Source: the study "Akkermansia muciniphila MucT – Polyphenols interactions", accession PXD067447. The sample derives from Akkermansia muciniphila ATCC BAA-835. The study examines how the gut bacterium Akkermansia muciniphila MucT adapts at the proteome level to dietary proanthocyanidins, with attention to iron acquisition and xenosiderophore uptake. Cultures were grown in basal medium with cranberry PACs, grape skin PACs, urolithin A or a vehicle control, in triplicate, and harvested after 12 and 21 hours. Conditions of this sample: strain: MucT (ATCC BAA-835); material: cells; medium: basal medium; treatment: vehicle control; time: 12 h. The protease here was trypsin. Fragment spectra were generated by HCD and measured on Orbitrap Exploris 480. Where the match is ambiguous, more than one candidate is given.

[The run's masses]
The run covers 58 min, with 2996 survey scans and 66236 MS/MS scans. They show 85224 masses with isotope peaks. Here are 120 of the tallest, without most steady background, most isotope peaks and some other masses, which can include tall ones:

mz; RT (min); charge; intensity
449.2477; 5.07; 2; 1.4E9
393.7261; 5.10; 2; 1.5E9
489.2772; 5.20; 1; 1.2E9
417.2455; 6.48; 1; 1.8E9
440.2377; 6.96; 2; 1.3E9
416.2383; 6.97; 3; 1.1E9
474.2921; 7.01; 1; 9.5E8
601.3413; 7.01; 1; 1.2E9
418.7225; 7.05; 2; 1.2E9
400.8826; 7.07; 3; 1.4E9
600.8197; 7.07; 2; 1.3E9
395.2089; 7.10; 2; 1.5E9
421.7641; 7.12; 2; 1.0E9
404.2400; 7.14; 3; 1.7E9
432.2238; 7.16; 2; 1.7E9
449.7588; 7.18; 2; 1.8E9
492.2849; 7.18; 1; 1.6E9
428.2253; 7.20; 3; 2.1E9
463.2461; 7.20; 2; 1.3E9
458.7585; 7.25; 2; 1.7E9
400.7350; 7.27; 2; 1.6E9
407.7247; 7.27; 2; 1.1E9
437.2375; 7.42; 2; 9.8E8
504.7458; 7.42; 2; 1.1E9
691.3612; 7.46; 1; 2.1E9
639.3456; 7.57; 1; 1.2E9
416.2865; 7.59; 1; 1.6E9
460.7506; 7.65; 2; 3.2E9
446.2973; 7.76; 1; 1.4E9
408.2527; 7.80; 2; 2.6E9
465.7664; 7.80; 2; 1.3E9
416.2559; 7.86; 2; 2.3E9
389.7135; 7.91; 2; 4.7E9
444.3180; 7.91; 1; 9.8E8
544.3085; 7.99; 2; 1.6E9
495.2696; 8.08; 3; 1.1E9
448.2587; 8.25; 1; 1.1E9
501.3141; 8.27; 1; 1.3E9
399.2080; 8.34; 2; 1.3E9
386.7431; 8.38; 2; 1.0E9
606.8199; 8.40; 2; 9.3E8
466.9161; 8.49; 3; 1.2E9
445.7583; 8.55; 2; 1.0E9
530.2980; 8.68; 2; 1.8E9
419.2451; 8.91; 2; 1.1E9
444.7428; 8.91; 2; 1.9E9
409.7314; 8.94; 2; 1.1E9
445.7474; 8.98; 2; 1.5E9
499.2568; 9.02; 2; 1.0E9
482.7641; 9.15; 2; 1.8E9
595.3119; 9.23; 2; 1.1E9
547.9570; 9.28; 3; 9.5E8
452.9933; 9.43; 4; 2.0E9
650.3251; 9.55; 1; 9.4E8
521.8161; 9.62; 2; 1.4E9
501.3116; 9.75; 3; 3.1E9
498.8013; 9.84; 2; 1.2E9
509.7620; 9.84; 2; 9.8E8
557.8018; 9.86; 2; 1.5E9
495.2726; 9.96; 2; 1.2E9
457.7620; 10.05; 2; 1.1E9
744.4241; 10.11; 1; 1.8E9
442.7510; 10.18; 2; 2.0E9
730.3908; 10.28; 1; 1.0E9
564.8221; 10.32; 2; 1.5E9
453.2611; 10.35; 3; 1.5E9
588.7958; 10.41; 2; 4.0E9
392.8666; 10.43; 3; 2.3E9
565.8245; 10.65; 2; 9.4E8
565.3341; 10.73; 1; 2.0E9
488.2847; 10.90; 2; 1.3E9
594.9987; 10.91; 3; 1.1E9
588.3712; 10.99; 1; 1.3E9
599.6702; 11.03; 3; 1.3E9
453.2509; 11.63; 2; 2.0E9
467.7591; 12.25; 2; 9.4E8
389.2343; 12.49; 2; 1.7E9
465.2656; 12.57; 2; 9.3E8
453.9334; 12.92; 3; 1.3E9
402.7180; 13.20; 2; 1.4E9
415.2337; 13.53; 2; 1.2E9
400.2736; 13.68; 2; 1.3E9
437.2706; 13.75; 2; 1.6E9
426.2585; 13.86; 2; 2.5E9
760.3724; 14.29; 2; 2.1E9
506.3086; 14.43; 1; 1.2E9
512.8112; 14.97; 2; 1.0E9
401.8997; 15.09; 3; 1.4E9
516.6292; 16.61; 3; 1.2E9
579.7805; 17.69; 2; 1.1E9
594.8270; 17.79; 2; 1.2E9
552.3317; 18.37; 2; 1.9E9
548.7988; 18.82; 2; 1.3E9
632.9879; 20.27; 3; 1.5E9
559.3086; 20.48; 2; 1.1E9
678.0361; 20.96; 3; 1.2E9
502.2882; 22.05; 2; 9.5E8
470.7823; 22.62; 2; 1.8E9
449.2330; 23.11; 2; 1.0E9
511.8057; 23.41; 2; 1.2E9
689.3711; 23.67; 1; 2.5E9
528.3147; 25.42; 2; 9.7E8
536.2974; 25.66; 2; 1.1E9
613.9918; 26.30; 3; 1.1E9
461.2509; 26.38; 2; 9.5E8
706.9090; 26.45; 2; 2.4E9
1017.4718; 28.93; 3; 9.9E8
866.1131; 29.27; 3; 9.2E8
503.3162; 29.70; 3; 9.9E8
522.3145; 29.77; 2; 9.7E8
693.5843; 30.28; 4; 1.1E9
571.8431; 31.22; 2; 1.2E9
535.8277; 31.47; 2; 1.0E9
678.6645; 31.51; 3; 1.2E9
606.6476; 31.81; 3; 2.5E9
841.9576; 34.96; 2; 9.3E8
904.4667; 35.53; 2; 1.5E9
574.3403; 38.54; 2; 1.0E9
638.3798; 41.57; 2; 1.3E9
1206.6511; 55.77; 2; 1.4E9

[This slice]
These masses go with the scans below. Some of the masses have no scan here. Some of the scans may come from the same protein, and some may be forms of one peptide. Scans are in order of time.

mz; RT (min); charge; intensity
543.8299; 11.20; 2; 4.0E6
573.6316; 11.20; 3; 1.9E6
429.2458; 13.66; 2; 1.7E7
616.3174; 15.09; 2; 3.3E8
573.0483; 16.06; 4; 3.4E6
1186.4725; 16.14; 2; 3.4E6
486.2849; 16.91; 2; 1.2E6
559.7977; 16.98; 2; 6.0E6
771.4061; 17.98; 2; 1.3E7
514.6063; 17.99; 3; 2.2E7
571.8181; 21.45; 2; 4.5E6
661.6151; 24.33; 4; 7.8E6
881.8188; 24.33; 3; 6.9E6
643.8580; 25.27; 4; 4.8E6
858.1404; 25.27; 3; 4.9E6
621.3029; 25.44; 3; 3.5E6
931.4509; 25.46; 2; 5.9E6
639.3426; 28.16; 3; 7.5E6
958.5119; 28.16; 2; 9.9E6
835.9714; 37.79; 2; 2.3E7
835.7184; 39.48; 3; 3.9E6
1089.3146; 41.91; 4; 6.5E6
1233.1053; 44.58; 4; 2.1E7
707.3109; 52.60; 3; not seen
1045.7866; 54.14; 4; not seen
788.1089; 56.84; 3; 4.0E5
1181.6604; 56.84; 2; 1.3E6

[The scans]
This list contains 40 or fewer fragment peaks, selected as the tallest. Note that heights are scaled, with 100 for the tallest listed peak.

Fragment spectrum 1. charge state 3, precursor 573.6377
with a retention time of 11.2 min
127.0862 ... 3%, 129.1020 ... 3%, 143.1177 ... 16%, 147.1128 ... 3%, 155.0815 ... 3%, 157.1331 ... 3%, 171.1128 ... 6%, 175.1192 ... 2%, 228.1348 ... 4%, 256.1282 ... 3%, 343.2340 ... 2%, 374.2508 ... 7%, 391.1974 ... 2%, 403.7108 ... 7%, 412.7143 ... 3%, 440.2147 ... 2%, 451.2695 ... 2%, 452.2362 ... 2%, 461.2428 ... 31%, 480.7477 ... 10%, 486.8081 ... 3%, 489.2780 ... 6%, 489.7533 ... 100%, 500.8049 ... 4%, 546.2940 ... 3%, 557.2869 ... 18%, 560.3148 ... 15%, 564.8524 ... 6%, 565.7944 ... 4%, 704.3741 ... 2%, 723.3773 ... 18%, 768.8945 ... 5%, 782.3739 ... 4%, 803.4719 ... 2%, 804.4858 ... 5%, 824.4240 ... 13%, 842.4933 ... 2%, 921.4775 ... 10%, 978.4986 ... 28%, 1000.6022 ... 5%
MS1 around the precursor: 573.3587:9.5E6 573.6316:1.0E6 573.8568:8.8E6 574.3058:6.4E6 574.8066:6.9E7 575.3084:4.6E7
Peak labels: no ion series assigned
Peptide call: no confident match

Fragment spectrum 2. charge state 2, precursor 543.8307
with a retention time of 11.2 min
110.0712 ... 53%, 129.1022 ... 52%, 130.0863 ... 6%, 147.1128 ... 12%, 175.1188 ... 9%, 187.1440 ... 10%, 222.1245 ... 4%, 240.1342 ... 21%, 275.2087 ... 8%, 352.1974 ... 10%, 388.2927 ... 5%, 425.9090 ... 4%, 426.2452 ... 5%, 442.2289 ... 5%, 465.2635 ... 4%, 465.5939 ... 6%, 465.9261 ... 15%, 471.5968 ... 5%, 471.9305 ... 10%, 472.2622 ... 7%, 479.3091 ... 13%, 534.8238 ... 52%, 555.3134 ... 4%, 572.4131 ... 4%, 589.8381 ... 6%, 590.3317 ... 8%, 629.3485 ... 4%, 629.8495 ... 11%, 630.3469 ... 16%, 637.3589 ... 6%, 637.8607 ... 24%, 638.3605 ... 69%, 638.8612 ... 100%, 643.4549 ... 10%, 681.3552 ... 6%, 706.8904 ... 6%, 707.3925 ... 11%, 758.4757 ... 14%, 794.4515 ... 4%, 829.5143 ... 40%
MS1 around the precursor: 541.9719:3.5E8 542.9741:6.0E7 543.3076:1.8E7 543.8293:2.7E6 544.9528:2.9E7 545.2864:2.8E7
Peak labels: no ion series assigned
Peptide call: no confident match

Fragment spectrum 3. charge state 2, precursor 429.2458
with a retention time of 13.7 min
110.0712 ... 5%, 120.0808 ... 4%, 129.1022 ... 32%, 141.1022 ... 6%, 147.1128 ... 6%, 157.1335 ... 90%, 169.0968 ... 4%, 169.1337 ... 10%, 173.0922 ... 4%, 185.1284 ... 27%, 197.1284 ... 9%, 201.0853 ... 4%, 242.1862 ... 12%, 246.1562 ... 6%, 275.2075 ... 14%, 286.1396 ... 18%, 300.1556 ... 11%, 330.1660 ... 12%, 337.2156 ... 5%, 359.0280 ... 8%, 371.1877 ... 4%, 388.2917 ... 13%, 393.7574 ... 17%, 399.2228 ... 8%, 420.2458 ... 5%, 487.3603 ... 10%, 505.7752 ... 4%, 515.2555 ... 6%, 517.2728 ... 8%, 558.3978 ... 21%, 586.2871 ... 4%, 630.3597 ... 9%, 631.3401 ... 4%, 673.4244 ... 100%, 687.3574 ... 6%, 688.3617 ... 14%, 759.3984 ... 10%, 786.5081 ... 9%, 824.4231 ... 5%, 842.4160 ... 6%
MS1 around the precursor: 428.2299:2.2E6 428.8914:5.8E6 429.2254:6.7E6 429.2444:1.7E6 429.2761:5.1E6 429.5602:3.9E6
Peak labels:
mz,ion
246.1562,y2
420.2458,precursor-H2O 2+
517.2728,y5
630.3597,y6
Peptide call: QVIGVDAR, fairly high
Protein: Agmatine deiminase (Amuc_0117, B2ULR8)
Looks chimeric with: ALDAVLKK (2+, m/z 429.28): y1 147.1128, b2 185.1284, y2 275.2075, b3 300.1556, y3 388.2917, y4 487.3603, y5 558.3978, y6 673.4244, y7 786.5081

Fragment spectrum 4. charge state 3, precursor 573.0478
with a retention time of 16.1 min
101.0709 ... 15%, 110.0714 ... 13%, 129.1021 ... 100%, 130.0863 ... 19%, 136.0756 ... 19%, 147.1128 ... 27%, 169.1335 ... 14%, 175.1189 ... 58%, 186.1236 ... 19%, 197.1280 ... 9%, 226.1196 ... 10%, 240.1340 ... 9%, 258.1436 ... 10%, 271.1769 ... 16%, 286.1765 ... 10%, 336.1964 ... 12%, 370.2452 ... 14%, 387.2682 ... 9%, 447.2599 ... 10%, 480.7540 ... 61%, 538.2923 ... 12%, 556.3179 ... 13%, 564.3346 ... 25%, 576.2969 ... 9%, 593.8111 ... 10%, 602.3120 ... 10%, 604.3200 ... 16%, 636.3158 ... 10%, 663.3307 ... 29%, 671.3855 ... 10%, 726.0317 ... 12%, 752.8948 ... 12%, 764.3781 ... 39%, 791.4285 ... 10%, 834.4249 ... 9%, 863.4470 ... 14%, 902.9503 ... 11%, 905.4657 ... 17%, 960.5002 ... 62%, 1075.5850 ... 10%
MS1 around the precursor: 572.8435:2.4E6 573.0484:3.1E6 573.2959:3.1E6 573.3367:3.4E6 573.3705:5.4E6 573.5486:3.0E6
Peak labels: no ion series assigned
Peptide call: no reliable match

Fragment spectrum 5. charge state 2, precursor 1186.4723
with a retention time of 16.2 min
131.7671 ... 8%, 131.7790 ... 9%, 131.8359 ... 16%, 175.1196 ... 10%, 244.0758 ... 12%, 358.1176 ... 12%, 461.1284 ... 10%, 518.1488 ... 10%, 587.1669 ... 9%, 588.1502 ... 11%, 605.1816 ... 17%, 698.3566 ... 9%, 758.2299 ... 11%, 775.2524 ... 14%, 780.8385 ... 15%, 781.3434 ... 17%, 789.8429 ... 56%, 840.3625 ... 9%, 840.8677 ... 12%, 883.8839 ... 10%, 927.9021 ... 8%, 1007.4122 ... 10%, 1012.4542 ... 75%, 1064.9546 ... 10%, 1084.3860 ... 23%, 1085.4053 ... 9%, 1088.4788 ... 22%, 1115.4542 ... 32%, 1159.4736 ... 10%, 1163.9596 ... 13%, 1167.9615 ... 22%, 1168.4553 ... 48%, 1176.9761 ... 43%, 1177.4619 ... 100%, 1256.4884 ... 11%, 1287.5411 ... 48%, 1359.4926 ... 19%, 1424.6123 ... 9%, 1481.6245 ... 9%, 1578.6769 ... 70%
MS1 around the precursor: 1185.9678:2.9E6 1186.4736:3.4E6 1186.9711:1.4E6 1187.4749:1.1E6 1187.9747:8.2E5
Peak labels: no ion series assigned
Peptide call: no peptide assigned

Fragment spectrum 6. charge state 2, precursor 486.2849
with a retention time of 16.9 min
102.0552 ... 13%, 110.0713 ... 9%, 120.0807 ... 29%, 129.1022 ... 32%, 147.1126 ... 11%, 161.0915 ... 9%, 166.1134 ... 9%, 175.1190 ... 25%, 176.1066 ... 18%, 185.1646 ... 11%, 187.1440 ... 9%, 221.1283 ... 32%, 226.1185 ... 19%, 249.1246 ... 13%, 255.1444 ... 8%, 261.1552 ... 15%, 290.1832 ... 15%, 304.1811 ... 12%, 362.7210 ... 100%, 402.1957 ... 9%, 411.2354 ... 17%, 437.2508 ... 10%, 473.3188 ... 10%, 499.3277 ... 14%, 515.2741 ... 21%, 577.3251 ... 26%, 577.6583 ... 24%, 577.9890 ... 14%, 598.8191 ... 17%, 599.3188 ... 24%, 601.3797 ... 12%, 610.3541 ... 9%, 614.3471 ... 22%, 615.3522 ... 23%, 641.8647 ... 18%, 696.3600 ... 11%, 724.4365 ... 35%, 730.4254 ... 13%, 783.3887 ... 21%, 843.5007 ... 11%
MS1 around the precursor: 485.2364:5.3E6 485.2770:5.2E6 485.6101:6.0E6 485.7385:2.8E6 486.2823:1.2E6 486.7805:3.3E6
Peak labels:
mz,ion
129.1022,y1-H2O
147.1126,y1
843.5007,y8
Peptide call: QVVGVDARK, low
Protein: a variant or close relative of Agmatine deiminase (Amuc_0117, B2ULR8), if the peptide is right

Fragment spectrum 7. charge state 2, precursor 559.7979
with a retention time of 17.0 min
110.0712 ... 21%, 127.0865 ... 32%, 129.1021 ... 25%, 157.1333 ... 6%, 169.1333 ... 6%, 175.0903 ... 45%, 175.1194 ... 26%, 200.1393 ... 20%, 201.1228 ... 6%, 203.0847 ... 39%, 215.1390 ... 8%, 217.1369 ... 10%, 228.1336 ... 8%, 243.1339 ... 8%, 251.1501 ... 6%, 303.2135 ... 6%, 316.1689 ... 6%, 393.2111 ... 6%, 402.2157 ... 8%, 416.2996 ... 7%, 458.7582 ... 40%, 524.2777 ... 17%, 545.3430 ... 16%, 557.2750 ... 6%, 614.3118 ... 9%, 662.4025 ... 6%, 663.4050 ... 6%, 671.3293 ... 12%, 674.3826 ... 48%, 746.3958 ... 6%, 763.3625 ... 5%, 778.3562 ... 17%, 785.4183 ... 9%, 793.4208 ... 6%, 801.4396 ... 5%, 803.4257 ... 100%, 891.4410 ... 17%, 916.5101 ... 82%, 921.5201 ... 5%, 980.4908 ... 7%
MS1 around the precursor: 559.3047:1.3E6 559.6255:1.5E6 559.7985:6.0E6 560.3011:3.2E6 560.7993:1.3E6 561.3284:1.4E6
Peak labels:
mz,ion
175.0903,a2
175.1194,y1
203.0847,b2
215.1390,int. IE-CO
243.1339,int. IE
303.2135,y2
316.1689,b3
393.2111,y6-H2O 2+
402.2157,y6 2+
416.2996,y3
458.7582,y7 2+
524.2777,y8 2+
545.3430,y4
674.3826,y5
785.4183,y6-H2O
803.4257,y6
916.5101,y7
Peptide call: AMIEEELKR, high
Protein: Agmatine deiminase (Amuc_0117, B2ULR8)

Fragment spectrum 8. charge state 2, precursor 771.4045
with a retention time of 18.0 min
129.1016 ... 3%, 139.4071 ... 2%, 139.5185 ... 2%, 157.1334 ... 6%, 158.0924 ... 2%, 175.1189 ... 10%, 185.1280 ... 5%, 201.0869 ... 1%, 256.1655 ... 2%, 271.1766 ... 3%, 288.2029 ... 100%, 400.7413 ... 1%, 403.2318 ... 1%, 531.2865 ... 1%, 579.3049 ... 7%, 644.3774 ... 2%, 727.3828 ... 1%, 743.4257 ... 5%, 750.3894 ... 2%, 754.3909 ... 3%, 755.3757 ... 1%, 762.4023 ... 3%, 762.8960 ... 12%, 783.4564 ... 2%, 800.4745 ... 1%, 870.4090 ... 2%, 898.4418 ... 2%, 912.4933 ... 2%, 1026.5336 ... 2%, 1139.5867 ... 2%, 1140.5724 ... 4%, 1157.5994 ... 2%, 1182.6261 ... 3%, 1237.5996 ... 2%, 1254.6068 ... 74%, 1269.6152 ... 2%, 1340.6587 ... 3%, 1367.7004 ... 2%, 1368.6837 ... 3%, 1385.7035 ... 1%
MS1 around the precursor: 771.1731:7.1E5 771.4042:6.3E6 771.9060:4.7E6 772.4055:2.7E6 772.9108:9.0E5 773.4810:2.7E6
Peak labels:
mz,ion
157.1334,a2
158.0924,y1-NH3
175.1189,y1
185.1280,b2
201.0869,int. AE
256.1655,b3
271.1766,y2-NH3
288.2029,y2
400.7413,y6 2+
403.2318,y3
531.2865,y4
579.3049,y9 2+
644.3774,y5
727.3828,y12-NH3 2+
762.4023,precursor-H2O 2+
762.8960,precursor-NH3 2+
783.4564,y6-NH3
800.4745,y6
898.4418,b8
912.4933,y7-NH3
1026.5336,y8-NH3
1139.5867,b10
1140.5724,y9-NH3
1157.5994,y9
1237.5996,b11-NH3
1254.6068,b11
1269.6152,y10-NH3
1340.6587,y11-NH3
1367.7004,b12
Peptide call: ALAENNERLQDLR, high
Protein: Agmatine deiminase (Amuc_0117, B2ULR8)

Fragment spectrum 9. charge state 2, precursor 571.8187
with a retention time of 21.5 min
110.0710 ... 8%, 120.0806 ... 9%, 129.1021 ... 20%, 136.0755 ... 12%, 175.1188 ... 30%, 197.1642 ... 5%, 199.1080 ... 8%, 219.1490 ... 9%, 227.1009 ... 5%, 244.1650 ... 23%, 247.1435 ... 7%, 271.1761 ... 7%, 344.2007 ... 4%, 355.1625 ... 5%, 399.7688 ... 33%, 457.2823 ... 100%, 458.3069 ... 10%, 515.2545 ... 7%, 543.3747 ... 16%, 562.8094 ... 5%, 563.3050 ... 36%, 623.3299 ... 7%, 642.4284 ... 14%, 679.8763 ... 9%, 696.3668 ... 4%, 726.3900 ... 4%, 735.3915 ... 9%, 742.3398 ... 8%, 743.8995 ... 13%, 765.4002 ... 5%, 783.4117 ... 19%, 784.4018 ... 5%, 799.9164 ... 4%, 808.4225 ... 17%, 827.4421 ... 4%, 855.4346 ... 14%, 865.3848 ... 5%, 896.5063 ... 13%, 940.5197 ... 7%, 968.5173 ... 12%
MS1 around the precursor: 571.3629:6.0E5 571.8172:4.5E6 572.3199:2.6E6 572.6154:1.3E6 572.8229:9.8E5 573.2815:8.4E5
Peak labels:
mz,ion
175.1188,y1
271.1761,y2-NH3
399.7688,y7 2+
457.2823,y8 2+
458.3069,y4
562.8094,precursor-H2O 2+
563.3050,precursor-NH3 2+
642.4284,y6
742.3398,b7
827.4421,a8
855.4346,b8
940.5197,a9
968.5173,b9
Peptide call: NDDRALGILR, high
Protein: Agmatine deiminase (Amuc_0117, B2ULR8)

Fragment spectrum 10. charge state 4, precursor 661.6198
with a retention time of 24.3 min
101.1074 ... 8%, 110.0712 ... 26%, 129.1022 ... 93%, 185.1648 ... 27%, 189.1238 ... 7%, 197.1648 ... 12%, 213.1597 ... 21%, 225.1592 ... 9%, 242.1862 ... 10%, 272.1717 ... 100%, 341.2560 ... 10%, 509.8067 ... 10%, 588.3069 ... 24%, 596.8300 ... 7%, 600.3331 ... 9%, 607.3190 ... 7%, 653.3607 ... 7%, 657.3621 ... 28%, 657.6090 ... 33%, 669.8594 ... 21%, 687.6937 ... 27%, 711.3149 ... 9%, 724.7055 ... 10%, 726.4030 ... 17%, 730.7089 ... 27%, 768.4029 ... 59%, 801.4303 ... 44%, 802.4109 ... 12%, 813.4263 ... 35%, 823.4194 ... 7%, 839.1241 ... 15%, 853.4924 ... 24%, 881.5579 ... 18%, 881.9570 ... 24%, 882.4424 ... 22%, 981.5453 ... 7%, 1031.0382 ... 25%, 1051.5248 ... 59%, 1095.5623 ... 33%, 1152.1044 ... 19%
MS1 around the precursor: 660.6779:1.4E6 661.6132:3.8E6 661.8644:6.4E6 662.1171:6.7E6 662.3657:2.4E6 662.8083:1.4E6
Peak labels:
mz,ion
101.1074,a1
110.0712,immonium H
185.1648,int. LV-CO
189.1238,y2
213.1597,int. LV
225.1592,b2-NH3
242.1862,b2
341.2560,b3
509.8067,b10 2+
588.3069,y15 3+
596.8300,b11 2+
600.3331,y6
657.3621,precursor-NH3 4+
657.6090,precursor-NH3 4+ iso1
669.8594,y12 2+
687.6937,y19 3+
726.4030,y13 2+
730.7089,y20 3+
768.4029,y21 3+
801.4303,y22 3+
813.4263,y14 2+
839.1241,y23 3+
853.4924,y8
881.5579,b9
881.9570,y15 2+
981.5453,y9
1031.0382,y19 2+
1095.5623,y20 2+
1152.1044,y21 2+
Peptide call: KLVLEGGAIHC(pam)ITQQQPRPGKEGL, fairly high
Protein: Agmatine deiminase (Amuc_0117, B2ULR8)

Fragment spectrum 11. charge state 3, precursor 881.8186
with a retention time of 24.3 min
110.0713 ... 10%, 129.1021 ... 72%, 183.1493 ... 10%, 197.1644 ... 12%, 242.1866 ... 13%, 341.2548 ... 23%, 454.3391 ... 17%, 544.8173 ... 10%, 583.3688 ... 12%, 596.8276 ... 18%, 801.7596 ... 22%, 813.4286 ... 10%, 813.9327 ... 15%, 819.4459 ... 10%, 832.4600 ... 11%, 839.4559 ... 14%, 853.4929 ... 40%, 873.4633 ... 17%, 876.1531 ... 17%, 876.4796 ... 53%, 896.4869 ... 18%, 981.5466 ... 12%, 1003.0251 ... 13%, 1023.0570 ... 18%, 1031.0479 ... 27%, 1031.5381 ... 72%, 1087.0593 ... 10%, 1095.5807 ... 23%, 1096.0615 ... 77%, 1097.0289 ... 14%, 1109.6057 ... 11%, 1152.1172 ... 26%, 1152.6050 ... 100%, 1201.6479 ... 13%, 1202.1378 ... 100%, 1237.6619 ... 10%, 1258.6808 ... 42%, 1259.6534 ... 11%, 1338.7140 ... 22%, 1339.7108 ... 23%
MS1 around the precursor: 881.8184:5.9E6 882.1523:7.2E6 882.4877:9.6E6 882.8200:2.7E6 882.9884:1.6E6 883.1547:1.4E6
Peak labels:
mz,ion
110.0713,immonium H
242.1866,b2
341.2548,b3
454.3391,b4
596.8276,b11 2+
813.4286,y14 2+
813.9327,y14 2+ iso1
853.4929,y8
876.1531,precursor-NH3 3+
876.4796,precursor-NH3 3+ iso1
981.5466,y9
1031.0479,y19 2+
1087.0593,y20-NH3 2+
1109.6057,y10
1152.1172,y21 2+
1201.6479,y22 2+
1237.6619,y11
1338.7140,y12
1339.7108,y12 iso1
Peptide call: KLVLEGGAIHC(pam)ITQQQPRPGKEGL, low
Protein: Agmatine deiminase (Amuc_0117, B2ULR8), if the peptide is right

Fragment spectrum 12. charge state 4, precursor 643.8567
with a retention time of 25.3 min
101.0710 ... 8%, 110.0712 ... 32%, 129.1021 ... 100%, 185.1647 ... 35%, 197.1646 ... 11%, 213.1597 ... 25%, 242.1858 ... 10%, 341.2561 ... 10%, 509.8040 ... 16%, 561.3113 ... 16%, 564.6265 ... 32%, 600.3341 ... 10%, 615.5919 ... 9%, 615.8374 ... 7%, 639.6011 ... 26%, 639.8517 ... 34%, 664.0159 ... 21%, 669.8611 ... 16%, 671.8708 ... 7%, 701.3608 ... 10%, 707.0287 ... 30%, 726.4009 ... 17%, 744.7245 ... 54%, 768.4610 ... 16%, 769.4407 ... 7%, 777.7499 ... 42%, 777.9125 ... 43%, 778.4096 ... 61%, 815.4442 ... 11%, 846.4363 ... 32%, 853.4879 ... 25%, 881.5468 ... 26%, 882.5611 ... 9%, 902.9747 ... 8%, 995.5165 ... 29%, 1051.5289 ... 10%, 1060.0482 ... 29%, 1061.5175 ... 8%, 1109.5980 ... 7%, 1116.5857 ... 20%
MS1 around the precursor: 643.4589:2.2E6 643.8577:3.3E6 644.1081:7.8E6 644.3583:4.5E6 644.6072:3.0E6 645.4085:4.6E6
Against scan 10, this peptide measures about 71.05 Da lighter. The peaks in common include scan 10's b2, b3, b9, b10 2+, y6, y8, y12 2+ and y13 2+. Shifted by that mass, divided by the ion's charge: scan 10's b11 2+ to 561.3113, y14 2+ to 777.9125, y15 2+ to 846.4363, y15 3+ to 564.6265, y19 2+ to 995.5165.
Peak labels:
mz,ion
101.0710,immonium Q
110.0712,immonium H
185.1647,int. LV-CO
213.1597,int. LV
242.1858,b2
341.2561,b3
509.8040,b10 2+
561.3113,b11 2+
564.6265,y15 3+
600.3341,y6
639.6011,precursor-NH3 4+
639.8517,precursor-NH3 4+ iso1
664.0159,y19 3+
669.8611,y12 2+
707.0287,y20 3+
726.4009,y13 2+
744.7245,y21 3+
768.4610,b8
777.7499,y22 3+
777.9125,y14 2+
778.4096,y14 2+ iso1
815.4442,y23 3+
846.4363,y15 2+
853.4879,y8
881.5468,b9
902.9747,y16 2+
995.5165,y19 2+
1051.5289,y20-NH3 2+
1060.0482,y20 2+
1109.5980,y10
1116.5857,y21 2+
Peptide call: KLVLEGGAIHCITQQQPRPGKEGL, high
Protein: Agmatine deiminase (Amuc_0117, B2ULR8)

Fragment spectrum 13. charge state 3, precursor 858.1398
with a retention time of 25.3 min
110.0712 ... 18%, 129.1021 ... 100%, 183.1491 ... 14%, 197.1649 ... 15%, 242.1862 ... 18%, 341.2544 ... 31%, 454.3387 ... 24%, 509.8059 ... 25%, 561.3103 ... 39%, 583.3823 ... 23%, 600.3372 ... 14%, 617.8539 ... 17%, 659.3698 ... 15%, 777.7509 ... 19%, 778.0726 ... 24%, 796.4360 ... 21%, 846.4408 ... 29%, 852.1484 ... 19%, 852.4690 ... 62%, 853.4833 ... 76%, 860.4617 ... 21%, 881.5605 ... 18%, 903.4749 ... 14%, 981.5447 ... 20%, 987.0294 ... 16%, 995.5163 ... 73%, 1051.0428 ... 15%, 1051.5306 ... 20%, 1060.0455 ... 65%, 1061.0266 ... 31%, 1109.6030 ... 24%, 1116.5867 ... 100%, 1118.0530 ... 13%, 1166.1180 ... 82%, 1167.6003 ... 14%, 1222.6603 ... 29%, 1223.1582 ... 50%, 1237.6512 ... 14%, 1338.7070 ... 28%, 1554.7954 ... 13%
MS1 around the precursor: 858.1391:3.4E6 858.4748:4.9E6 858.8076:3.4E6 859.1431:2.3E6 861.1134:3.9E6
Same neutral mass as scan 12, in a different charge state and at about the same time. The peaks in common include that scan's y6, y8, y10, y15 2+, y19 2+, y20 2+, y21 2+ and y22 3+.
Peak labels:
mz,ion
110.0712,immonium H
242.1862,b2
341.2544,b3
454.3387,b4
509.8059,b10 2+
561.3103,b11 2+
583.3823,b5
600.3372,y6
617.8539,b12 2+
659.3698,b13-H2O 2+
777.7509,y22 3+
796.4360,b15 2+
846.4408,y15 2+
852.1484,precursor-H2O 3+
852.4690,precursor-NH3 3+
853.4833,y8
860.4617,b16 2+
881.5605,b9
981.5447,y9
987.0294,b18 2+
995.5163,y19 2+
1051.0428,y20-H2O 2+
1051.5306,y20-NH3 2+
1060.0455,y20 2+
1109.6030,y10
1116.5867,y21 2+
1166.1180,y22 2+
1222.6603,y23 2+
1223.1582,y23 2+ iso1
1237.6512,y11
1338.7070,y12
1554.7954,y14
Peptide call: KLVLEGGAIHCITQQQPRPGKEGL, high
Protein: Agmatine deiminase (Amuc_0117, B2ULR8)

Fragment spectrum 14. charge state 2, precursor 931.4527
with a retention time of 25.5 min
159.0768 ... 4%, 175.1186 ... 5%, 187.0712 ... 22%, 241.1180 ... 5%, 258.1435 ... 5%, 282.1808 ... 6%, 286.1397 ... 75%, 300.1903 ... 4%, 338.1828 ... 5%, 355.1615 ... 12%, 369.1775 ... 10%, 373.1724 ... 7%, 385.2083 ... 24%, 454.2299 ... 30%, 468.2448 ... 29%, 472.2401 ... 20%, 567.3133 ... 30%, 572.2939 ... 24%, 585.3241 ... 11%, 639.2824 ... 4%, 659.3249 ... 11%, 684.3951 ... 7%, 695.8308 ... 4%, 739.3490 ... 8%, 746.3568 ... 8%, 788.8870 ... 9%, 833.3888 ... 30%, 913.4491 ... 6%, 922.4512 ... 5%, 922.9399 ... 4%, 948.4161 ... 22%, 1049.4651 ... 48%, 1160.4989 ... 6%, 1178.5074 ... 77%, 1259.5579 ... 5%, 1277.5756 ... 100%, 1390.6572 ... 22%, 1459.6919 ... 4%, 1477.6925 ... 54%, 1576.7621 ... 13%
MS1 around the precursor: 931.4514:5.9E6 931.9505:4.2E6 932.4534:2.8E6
Peak labels:
mz,ion
159.0768,a2
175.1186,y1
187.0712,b2
258.1435,a3
282.1808,int. VSI-H2O
286.1397,b3
300.1903,int. VSI
338.1828,y2
385.2083,b4
454.2299,b5-H2O
472.2401,b5
567.3133,b6-H2O
572.2939,y4
585.3241,b6
659.3249,y5
684.3951,b7
695.8308,y12 2+
739.3490,y13 2+
746.3568,y6
788.8870,y14 2+
833.3888,y7
922.4512,precursor-H2O 2+
922.9399,precursor-NH3 2+
948.4161,y8
1049.4651,y9
1160.4989,y10-H2O
1178.5074,y10
1259.5579,y11-H2O
1277.5756,y11
1390.6572,y12
1459.6919,y13-H2O
1477.6925,y13
1576.7621,y14
Peptide call: DAVVSIVETDSSSPHYR, high
Protein: Agmatine deiminase (Amuc_0117, B2ULR8)

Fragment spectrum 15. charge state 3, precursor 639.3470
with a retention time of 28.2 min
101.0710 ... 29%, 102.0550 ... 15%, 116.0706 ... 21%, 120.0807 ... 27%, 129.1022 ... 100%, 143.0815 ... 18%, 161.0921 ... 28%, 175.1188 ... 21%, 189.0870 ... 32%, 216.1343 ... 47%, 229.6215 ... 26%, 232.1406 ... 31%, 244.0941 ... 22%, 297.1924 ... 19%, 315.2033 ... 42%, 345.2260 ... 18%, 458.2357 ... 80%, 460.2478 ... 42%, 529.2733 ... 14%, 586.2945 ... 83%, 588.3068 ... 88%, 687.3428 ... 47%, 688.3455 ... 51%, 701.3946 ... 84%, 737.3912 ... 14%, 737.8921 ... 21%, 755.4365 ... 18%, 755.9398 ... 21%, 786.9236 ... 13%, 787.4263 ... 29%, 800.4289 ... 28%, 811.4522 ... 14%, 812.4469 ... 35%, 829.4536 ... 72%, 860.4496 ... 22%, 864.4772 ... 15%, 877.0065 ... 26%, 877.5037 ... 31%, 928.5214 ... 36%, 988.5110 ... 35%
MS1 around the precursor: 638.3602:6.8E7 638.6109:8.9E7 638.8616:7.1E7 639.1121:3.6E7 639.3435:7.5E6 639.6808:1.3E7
Peak labels:
mz,ion
101.0710,immonium Q
120.0807,immonium F
161.0921,a2
175.1188,y1
189.0870,b2
345.2260,y3
460.2478,y4
588.3068,y5
701.3946,y6
829.4536,y7
860.4496,b8
864.4772,y15 2+
928.5214,y8
988.5110,b9
Peptide call: STFDKPLAQVQLQDVAR, high
Protein: Chloride channel core (Amuc_2049, B2UP88)
Looks chimeric with: SKVPLKDELAKGEIIELTGAPEGR (4+, m/z 638.36): b2 216.1343, y2 232.1406, b3 315.2033, y4 458.2357, y5 529.2733, y6 586.2945, y7 687.3428, y8 800.4289

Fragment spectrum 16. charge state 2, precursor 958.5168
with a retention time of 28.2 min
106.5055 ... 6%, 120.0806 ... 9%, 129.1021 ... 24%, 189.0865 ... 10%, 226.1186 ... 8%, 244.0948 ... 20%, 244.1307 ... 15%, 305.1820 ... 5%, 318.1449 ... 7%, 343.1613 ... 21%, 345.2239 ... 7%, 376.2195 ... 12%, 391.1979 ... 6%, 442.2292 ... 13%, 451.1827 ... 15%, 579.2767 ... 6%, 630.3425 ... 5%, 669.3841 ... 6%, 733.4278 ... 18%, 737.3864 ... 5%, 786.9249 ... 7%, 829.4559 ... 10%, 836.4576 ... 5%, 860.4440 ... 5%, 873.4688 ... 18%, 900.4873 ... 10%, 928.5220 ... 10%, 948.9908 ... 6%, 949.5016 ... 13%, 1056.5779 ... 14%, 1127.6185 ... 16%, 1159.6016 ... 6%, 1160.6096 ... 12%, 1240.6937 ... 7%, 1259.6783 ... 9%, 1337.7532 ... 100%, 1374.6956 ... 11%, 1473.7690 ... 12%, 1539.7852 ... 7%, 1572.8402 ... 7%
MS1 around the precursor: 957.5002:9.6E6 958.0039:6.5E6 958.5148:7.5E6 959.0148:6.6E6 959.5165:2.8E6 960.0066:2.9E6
Same neutral mass as scan 15, at another charge and at about the same time. Shared peaks include that scan's b2, b8, y3, y7 and y8.
Peak labels:
mz,ion
120.0806,immonium F
189.0865,b2
244.0948,int. QD
244.1307,int. DK
318.1449,b3-H2O
343.1613,int. QDV
345.2239,y3
391.1979,int. FDK
451.1827,b4
579.2767,b5
669.3841,y12 2+
733.4278,y13 2+
829.4559,y7
860.4440,b8
928.5220,y8
949.5016,precursor-H2O 2+
1056.5779,y9
1127.6185,y10
1240.6937,y11
1337.7532,y12
Peptide call: STFDKPLAQVQLQDVAR, high
Protein: Chloride channel core (Amuc_2049, B2UP88)

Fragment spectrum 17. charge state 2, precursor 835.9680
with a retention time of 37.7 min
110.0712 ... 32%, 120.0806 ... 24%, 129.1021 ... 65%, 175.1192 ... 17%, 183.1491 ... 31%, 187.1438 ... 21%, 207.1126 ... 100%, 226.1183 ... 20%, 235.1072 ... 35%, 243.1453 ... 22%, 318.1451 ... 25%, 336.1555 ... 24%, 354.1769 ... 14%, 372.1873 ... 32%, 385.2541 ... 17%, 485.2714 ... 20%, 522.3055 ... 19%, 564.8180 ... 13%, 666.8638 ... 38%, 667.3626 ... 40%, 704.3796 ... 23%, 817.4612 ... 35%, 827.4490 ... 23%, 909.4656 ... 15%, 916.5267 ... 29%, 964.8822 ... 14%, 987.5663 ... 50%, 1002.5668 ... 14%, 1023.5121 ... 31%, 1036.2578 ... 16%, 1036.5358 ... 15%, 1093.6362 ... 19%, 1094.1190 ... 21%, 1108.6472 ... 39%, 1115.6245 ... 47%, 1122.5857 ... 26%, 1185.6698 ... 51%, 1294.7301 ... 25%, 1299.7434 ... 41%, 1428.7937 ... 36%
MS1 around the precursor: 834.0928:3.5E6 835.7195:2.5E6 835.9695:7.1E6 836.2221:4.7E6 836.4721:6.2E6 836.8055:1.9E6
Peak labels:
mz,ion
175.1192,y1
226.1183,b2-NH3
243.1453,b2
354.1769,b3-H2O
372.1873,b3
485.2714,b4
704.3796,y6
817.4612,y7
827.4490,precursor-NH3 2+
916.5267,y8
987.5663,y9
1115.6245,y10
1299.7434,y12
1428.7937,y13
Peptide call: NKELAQAVLAMDVLR, high
Protein: Chloride channel core (Amuc_2049, B2UP88)

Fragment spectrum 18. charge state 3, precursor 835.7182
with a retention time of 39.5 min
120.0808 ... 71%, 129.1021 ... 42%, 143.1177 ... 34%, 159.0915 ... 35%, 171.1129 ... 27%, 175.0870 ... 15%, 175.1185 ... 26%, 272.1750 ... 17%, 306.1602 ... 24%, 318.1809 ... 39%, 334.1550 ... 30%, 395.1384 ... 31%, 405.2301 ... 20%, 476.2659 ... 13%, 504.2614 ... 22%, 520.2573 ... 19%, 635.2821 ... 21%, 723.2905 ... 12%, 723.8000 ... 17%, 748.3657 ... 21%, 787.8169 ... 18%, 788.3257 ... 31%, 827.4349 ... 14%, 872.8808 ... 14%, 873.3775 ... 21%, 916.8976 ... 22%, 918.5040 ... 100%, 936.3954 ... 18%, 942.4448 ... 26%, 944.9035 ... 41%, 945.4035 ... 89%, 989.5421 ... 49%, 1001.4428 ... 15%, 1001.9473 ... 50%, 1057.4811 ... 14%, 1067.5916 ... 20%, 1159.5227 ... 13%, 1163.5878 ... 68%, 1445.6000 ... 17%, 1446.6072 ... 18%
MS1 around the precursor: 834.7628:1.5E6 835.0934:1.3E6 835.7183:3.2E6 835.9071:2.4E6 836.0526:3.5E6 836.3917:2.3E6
Peak labels:
mz,ion
120.0808,immonium F
143.1177,a2
159.0915,immonium W
171.1129,b2
175.1185,y1
306.1602,int. FW-CO
318.1809,b3
334.1550,int. FW
405.2301,y3
476.2659,a4
504.2614,b4
520.2573,y4
635.2821,y5
748.3657,y6
787.8169,y14 2+
788.3257,y14 2+ iso1
872.8808,y16 2+
873.3775,y16 2+ iso1
936.3954,y18-NH3 2+
942.4448,y8
944.9035,y18 2+
945.4035,y18 2+ iso1
1001.4428,y19 2+
1057.4811,y9
1445.6000,y13
1446.6072,y13 iso1
Peptide call: AVFWLGSGIEGDDTDGHIDDMVR, high
Protein: Agmatine deiminase (Amuc_0117, B2ULR8)

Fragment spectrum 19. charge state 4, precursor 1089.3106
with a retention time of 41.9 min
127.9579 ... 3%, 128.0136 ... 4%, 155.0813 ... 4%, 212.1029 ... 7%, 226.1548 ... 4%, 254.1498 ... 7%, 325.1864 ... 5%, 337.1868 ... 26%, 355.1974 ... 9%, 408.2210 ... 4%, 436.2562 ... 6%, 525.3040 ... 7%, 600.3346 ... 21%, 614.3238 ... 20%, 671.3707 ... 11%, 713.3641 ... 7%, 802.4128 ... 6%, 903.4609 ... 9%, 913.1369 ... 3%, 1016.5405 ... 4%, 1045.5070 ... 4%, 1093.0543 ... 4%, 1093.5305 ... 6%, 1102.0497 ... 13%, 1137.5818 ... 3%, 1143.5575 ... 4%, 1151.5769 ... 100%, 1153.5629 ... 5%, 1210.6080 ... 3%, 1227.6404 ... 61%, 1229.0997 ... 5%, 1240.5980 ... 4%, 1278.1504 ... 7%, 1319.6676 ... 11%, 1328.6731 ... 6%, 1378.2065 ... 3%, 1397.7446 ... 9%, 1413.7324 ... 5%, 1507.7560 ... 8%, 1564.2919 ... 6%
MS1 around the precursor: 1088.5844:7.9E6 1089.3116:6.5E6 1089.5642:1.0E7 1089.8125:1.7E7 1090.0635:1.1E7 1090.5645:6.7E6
Peak labels: no ion series assigned
Peptide call: unassigned

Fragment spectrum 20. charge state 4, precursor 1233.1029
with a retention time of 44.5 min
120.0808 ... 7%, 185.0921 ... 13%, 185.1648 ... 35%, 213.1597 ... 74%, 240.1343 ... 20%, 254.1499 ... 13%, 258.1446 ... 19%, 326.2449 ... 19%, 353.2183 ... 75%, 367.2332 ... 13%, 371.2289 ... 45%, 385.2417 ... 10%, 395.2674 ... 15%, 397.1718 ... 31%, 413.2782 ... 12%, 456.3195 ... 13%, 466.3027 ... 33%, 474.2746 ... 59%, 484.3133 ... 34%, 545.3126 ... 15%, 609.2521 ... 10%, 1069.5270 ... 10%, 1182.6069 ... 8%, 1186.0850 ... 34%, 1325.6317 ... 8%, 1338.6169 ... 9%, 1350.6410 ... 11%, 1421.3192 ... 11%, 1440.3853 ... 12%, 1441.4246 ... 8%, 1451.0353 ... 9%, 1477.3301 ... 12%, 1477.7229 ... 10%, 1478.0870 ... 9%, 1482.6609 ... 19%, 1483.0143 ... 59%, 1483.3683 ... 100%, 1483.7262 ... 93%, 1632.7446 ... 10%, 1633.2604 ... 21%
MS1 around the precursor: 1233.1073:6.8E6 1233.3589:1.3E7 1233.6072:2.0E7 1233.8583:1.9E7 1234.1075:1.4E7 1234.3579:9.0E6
Peak labels: no ion series assigned
Peptide call: no peptide assigned

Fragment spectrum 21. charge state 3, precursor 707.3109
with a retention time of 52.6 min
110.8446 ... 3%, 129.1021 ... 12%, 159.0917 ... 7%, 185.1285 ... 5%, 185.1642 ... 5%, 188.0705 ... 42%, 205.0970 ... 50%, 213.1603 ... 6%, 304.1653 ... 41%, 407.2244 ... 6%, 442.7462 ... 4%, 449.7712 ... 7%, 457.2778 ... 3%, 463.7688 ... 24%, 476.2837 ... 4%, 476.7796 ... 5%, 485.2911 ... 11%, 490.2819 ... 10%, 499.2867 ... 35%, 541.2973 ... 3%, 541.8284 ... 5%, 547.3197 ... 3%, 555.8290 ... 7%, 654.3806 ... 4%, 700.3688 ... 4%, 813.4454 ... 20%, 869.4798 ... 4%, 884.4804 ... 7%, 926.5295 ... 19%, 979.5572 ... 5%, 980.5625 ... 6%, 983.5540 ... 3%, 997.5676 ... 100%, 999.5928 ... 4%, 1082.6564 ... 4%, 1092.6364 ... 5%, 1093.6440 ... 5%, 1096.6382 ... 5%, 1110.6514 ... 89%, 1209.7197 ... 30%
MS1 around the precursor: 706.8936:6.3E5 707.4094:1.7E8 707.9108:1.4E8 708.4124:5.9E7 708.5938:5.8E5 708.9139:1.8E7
Peak labels: no ion series assigned
Peptide call: not identified
Seems to contain ions of: KQSIGGELLALVW (2+, m/z 707.41): y1 205.0970, y2 304.1653, b4 457.2778, b8 813.4454, b9 926.5295, b10 997.5676, b11 1110.6514, b12 1209.7197

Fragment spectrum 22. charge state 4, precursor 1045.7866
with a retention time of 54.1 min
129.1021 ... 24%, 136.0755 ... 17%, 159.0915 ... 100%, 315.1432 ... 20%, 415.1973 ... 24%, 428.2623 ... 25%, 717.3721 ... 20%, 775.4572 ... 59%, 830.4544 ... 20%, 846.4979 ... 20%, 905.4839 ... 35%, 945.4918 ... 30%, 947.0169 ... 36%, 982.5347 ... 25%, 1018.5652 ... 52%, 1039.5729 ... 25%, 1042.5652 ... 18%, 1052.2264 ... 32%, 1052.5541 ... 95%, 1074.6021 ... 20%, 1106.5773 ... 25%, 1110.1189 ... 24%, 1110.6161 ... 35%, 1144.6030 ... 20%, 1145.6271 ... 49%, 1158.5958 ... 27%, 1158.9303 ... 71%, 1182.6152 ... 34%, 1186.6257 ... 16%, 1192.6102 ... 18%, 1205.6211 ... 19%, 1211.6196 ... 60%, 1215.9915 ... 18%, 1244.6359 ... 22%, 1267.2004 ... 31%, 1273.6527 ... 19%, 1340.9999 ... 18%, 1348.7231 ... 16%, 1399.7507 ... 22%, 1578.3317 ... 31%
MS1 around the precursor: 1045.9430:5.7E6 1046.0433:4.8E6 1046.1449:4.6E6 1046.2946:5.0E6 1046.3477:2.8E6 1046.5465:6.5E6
Peak labels:
mz,ion
136.0755,immonium Y
159.0915,immonium W
415.1973,b3
428.2623,y4
775.4572,y7
846.4979,y8
947.0169,y18 2+
982.5347,y19 2+
1074.6021,y21 2+
1110.1189,y22 2+
1110.6161,y22 2+ iso1
1145.6271,y23 2+
1267.2004,y26 2+
1348.7231,y27 2+
Peptide call: DLWQGGLDELQQTYGSVAAAIAPHALVC(pam)VNAAAPLHPGVR, very low
Protein: Agmatine deiminase (Amuc_0117, B2ULR8), if the peptide is right

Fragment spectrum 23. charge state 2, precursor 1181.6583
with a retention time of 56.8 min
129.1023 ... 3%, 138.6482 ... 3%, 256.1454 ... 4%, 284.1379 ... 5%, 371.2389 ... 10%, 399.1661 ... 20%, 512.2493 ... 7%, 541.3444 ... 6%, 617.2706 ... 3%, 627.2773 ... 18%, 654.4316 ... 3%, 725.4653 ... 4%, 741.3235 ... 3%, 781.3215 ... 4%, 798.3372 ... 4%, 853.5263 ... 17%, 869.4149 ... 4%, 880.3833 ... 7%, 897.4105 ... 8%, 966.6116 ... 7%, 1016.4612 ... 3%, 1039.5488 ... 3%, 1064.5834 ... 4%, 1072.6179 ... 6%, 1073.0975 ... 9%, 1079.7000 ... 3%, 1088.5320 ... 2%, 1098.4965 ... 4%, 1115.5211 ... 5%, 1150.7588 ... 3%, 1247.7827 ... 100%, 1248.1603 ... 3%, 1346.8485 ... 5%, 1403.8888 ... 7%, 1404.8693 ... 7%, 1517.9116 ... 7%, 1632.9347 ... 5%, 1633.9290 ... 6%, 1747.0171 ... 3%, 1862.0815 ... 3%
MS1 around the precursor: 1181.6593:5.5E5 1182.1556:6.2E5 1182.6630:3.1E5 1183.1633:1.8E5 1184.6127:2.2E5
Peak labels:
mz,ion
256.1454,int. PW-CO
284.1379,int. PW
371.2389,y3
399.1661,int. PWD
512.2493,int. PWDL
541.3444,y5
617.2706,b5
627.2773,int. PWDLD
654.4316,y6
725.4653,y7
741.3235,int. PWDLDN
853.5263,y9
966.6116,y10
1016.4612,b9
1079.7000,y11
1098.4965,b10-NH3
1115.5211,b10
1247.7827,y13
1346.8485,y14
1403.8888,y15
1517.9116,y16
1632.9347,y17
1633.9290,y17 iso1
Peptide call: FAPWDLDNGVPALIGAALGLPVR, fairly high
Protein: Agmatine deiminase (Amuc_0117, B2ULR8)

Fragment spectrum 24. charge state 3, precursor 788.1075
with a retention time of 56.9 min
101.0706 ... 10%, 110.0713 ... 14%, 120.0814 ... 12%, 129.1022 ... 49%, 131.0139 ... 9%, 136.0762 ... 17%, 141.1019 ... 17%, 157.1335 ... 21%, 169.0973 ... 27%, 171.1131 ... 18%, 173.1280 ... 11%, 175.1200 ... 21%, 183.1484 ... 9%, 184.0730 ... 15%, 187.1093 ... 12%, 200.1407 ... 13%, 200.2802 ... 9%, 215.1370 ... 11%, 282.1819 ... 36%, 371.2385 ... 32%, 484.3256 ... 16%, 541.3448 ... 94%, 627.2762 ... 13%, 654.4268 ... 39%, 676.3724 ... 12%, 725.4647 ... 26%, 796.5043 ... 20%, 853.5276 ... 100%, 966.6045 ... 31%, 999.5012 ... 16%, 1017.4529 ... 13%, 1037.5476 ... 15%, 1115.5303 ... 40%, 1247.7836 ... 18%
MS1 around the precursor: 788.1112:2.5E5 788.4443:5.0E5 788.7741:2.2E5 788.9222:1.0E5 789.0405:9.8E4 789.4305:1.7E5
Same neutral mass as scan 23, in a different charge state and at about the same time. The peaks in common include scan 23's b10, y3, y5, y6, y7, y9, y10 and y13.
Peak labels:
mz,ion
120.0814,immonium F
141.1019,int. AP-CO
169.0973,int. AP
171.1131,int. IG
175.1200,y1
282.1819,int. PAL
371.2385,y3
484.3256,y4
541.3448,y5
627.2762,int. PWDLD
654.4268,y6
725.4647,y7
796.5043,y8
853.5276,y9
966.6045,y10
1115.5303,b10
1247.7836,y13
Peptide call: FAPWDLDNGVPALIGAALGLPVR, fairly high
Protein: Agmatine deiminase (Amuc_0117, B2ULR8)

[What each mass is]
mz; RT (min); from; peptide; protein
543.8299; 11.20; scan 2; not assigned; -
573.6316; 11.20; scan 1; not assigned; -
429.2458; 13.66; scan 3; QVIGVDAR; Agmatine deiminase (B2ULR8)
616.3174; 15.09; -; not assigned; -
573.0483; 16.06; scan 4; not assigned; -
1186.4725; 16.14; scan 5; not assigned; -
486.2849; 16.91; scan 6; QVVGVDARK (only a guess); a variant or close relative of Agmatine deiminase (B2ULR8), if the peptide is right
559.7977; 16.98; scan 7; AMIEEELKR; Agmatine deiminase (B2ULR8)
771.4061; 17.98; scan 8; ALAENNERLQDLR; Agmatine deiminase (B2ULR8)
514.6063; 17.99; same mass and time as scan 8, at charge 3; ALAENNERLQDLR; Agmatine deiminase (B2ULR8)
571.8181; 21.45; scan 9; NDDRALGILR; Agmatine deiminase (B2ULR8)
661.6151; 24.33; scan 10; KLVLEGGAIHC(pam)ITQQQPRPGKEGL; Agmatine deiminase (B2ULR8)
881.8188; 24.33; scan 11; KLVLEGGAIHC(pam)ITQQQPRPGKEGL (only a guess); Agmatine deiminase (B2ULR8), if the peptide is right
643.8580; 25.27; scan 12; KLVLEGGAIHCITQQQPRPGKEGL; Agmatine deiminase (B2ULR8)
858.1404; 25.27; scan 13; KLVLEGGAIHCITQQQPRPGKEGL; Agmatine deiminase (B2ULR8)
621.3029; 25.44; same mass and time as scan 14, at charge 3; DAVVSIVETDSSSPHYR; Agmatine deiminase (B2ULR8)
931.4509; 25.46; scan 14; DAVVSIVETDSSSPHYR; Agmatine deiminase (B2ULR8)
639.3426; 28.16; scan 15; STFDKPLAQVQLQDVAR; Chloride channel core (B2UP88)
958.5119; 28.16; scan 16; STFDKPLAQVQLQDVAR; Chloride channel core (B2UP88)
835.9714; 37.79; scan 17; NKELAQAVLAMDVLR; Chloride channel core (B2UP88)
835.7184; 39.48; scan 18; AVFWLGSGIEGDDTDGHIDDMVR; Agmatine deiminase (B2ULR8)
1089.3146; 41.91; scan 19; not assigned; -
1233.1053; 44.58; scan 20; not assigned; -
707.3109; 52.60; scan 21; not assigned; -
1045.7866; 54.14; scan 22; DLWQGGLDELQQTYGSVAAAIAPHALVC(pam)VNAAAPLHPGVR (only a guess); Agmatine deiminase (B2ULR8), if the peptide is right
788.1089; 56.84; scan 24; FAPWDLDNGVPALIGAALGLPVR; Agmatine deiminase (B2ULR8)
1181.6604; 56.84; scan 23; FAPWDLDNGVPALIGAALGLPVR; Agmatine deiminase (B2ULR8)

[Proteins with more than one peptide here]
- Scans 3, 7, 8, 9, 10, 12, 13, 14, 18, 23 and 24: 8 peptides of Agmatine deiminase (Amuc_0117, B2ULR8). These scans cover residues 122-144, 182-190, 196-218, 223-252, 304-313 and 320-351 of its 351 residues. Scans 6, 11 and 22 may belong here too.
- Scans 15, 16 and 17: 2 peptides of Chloride channel core (Amuc_2049, B2UP88). These scans cover residues 454-470 and 521-535 of its 596 residues.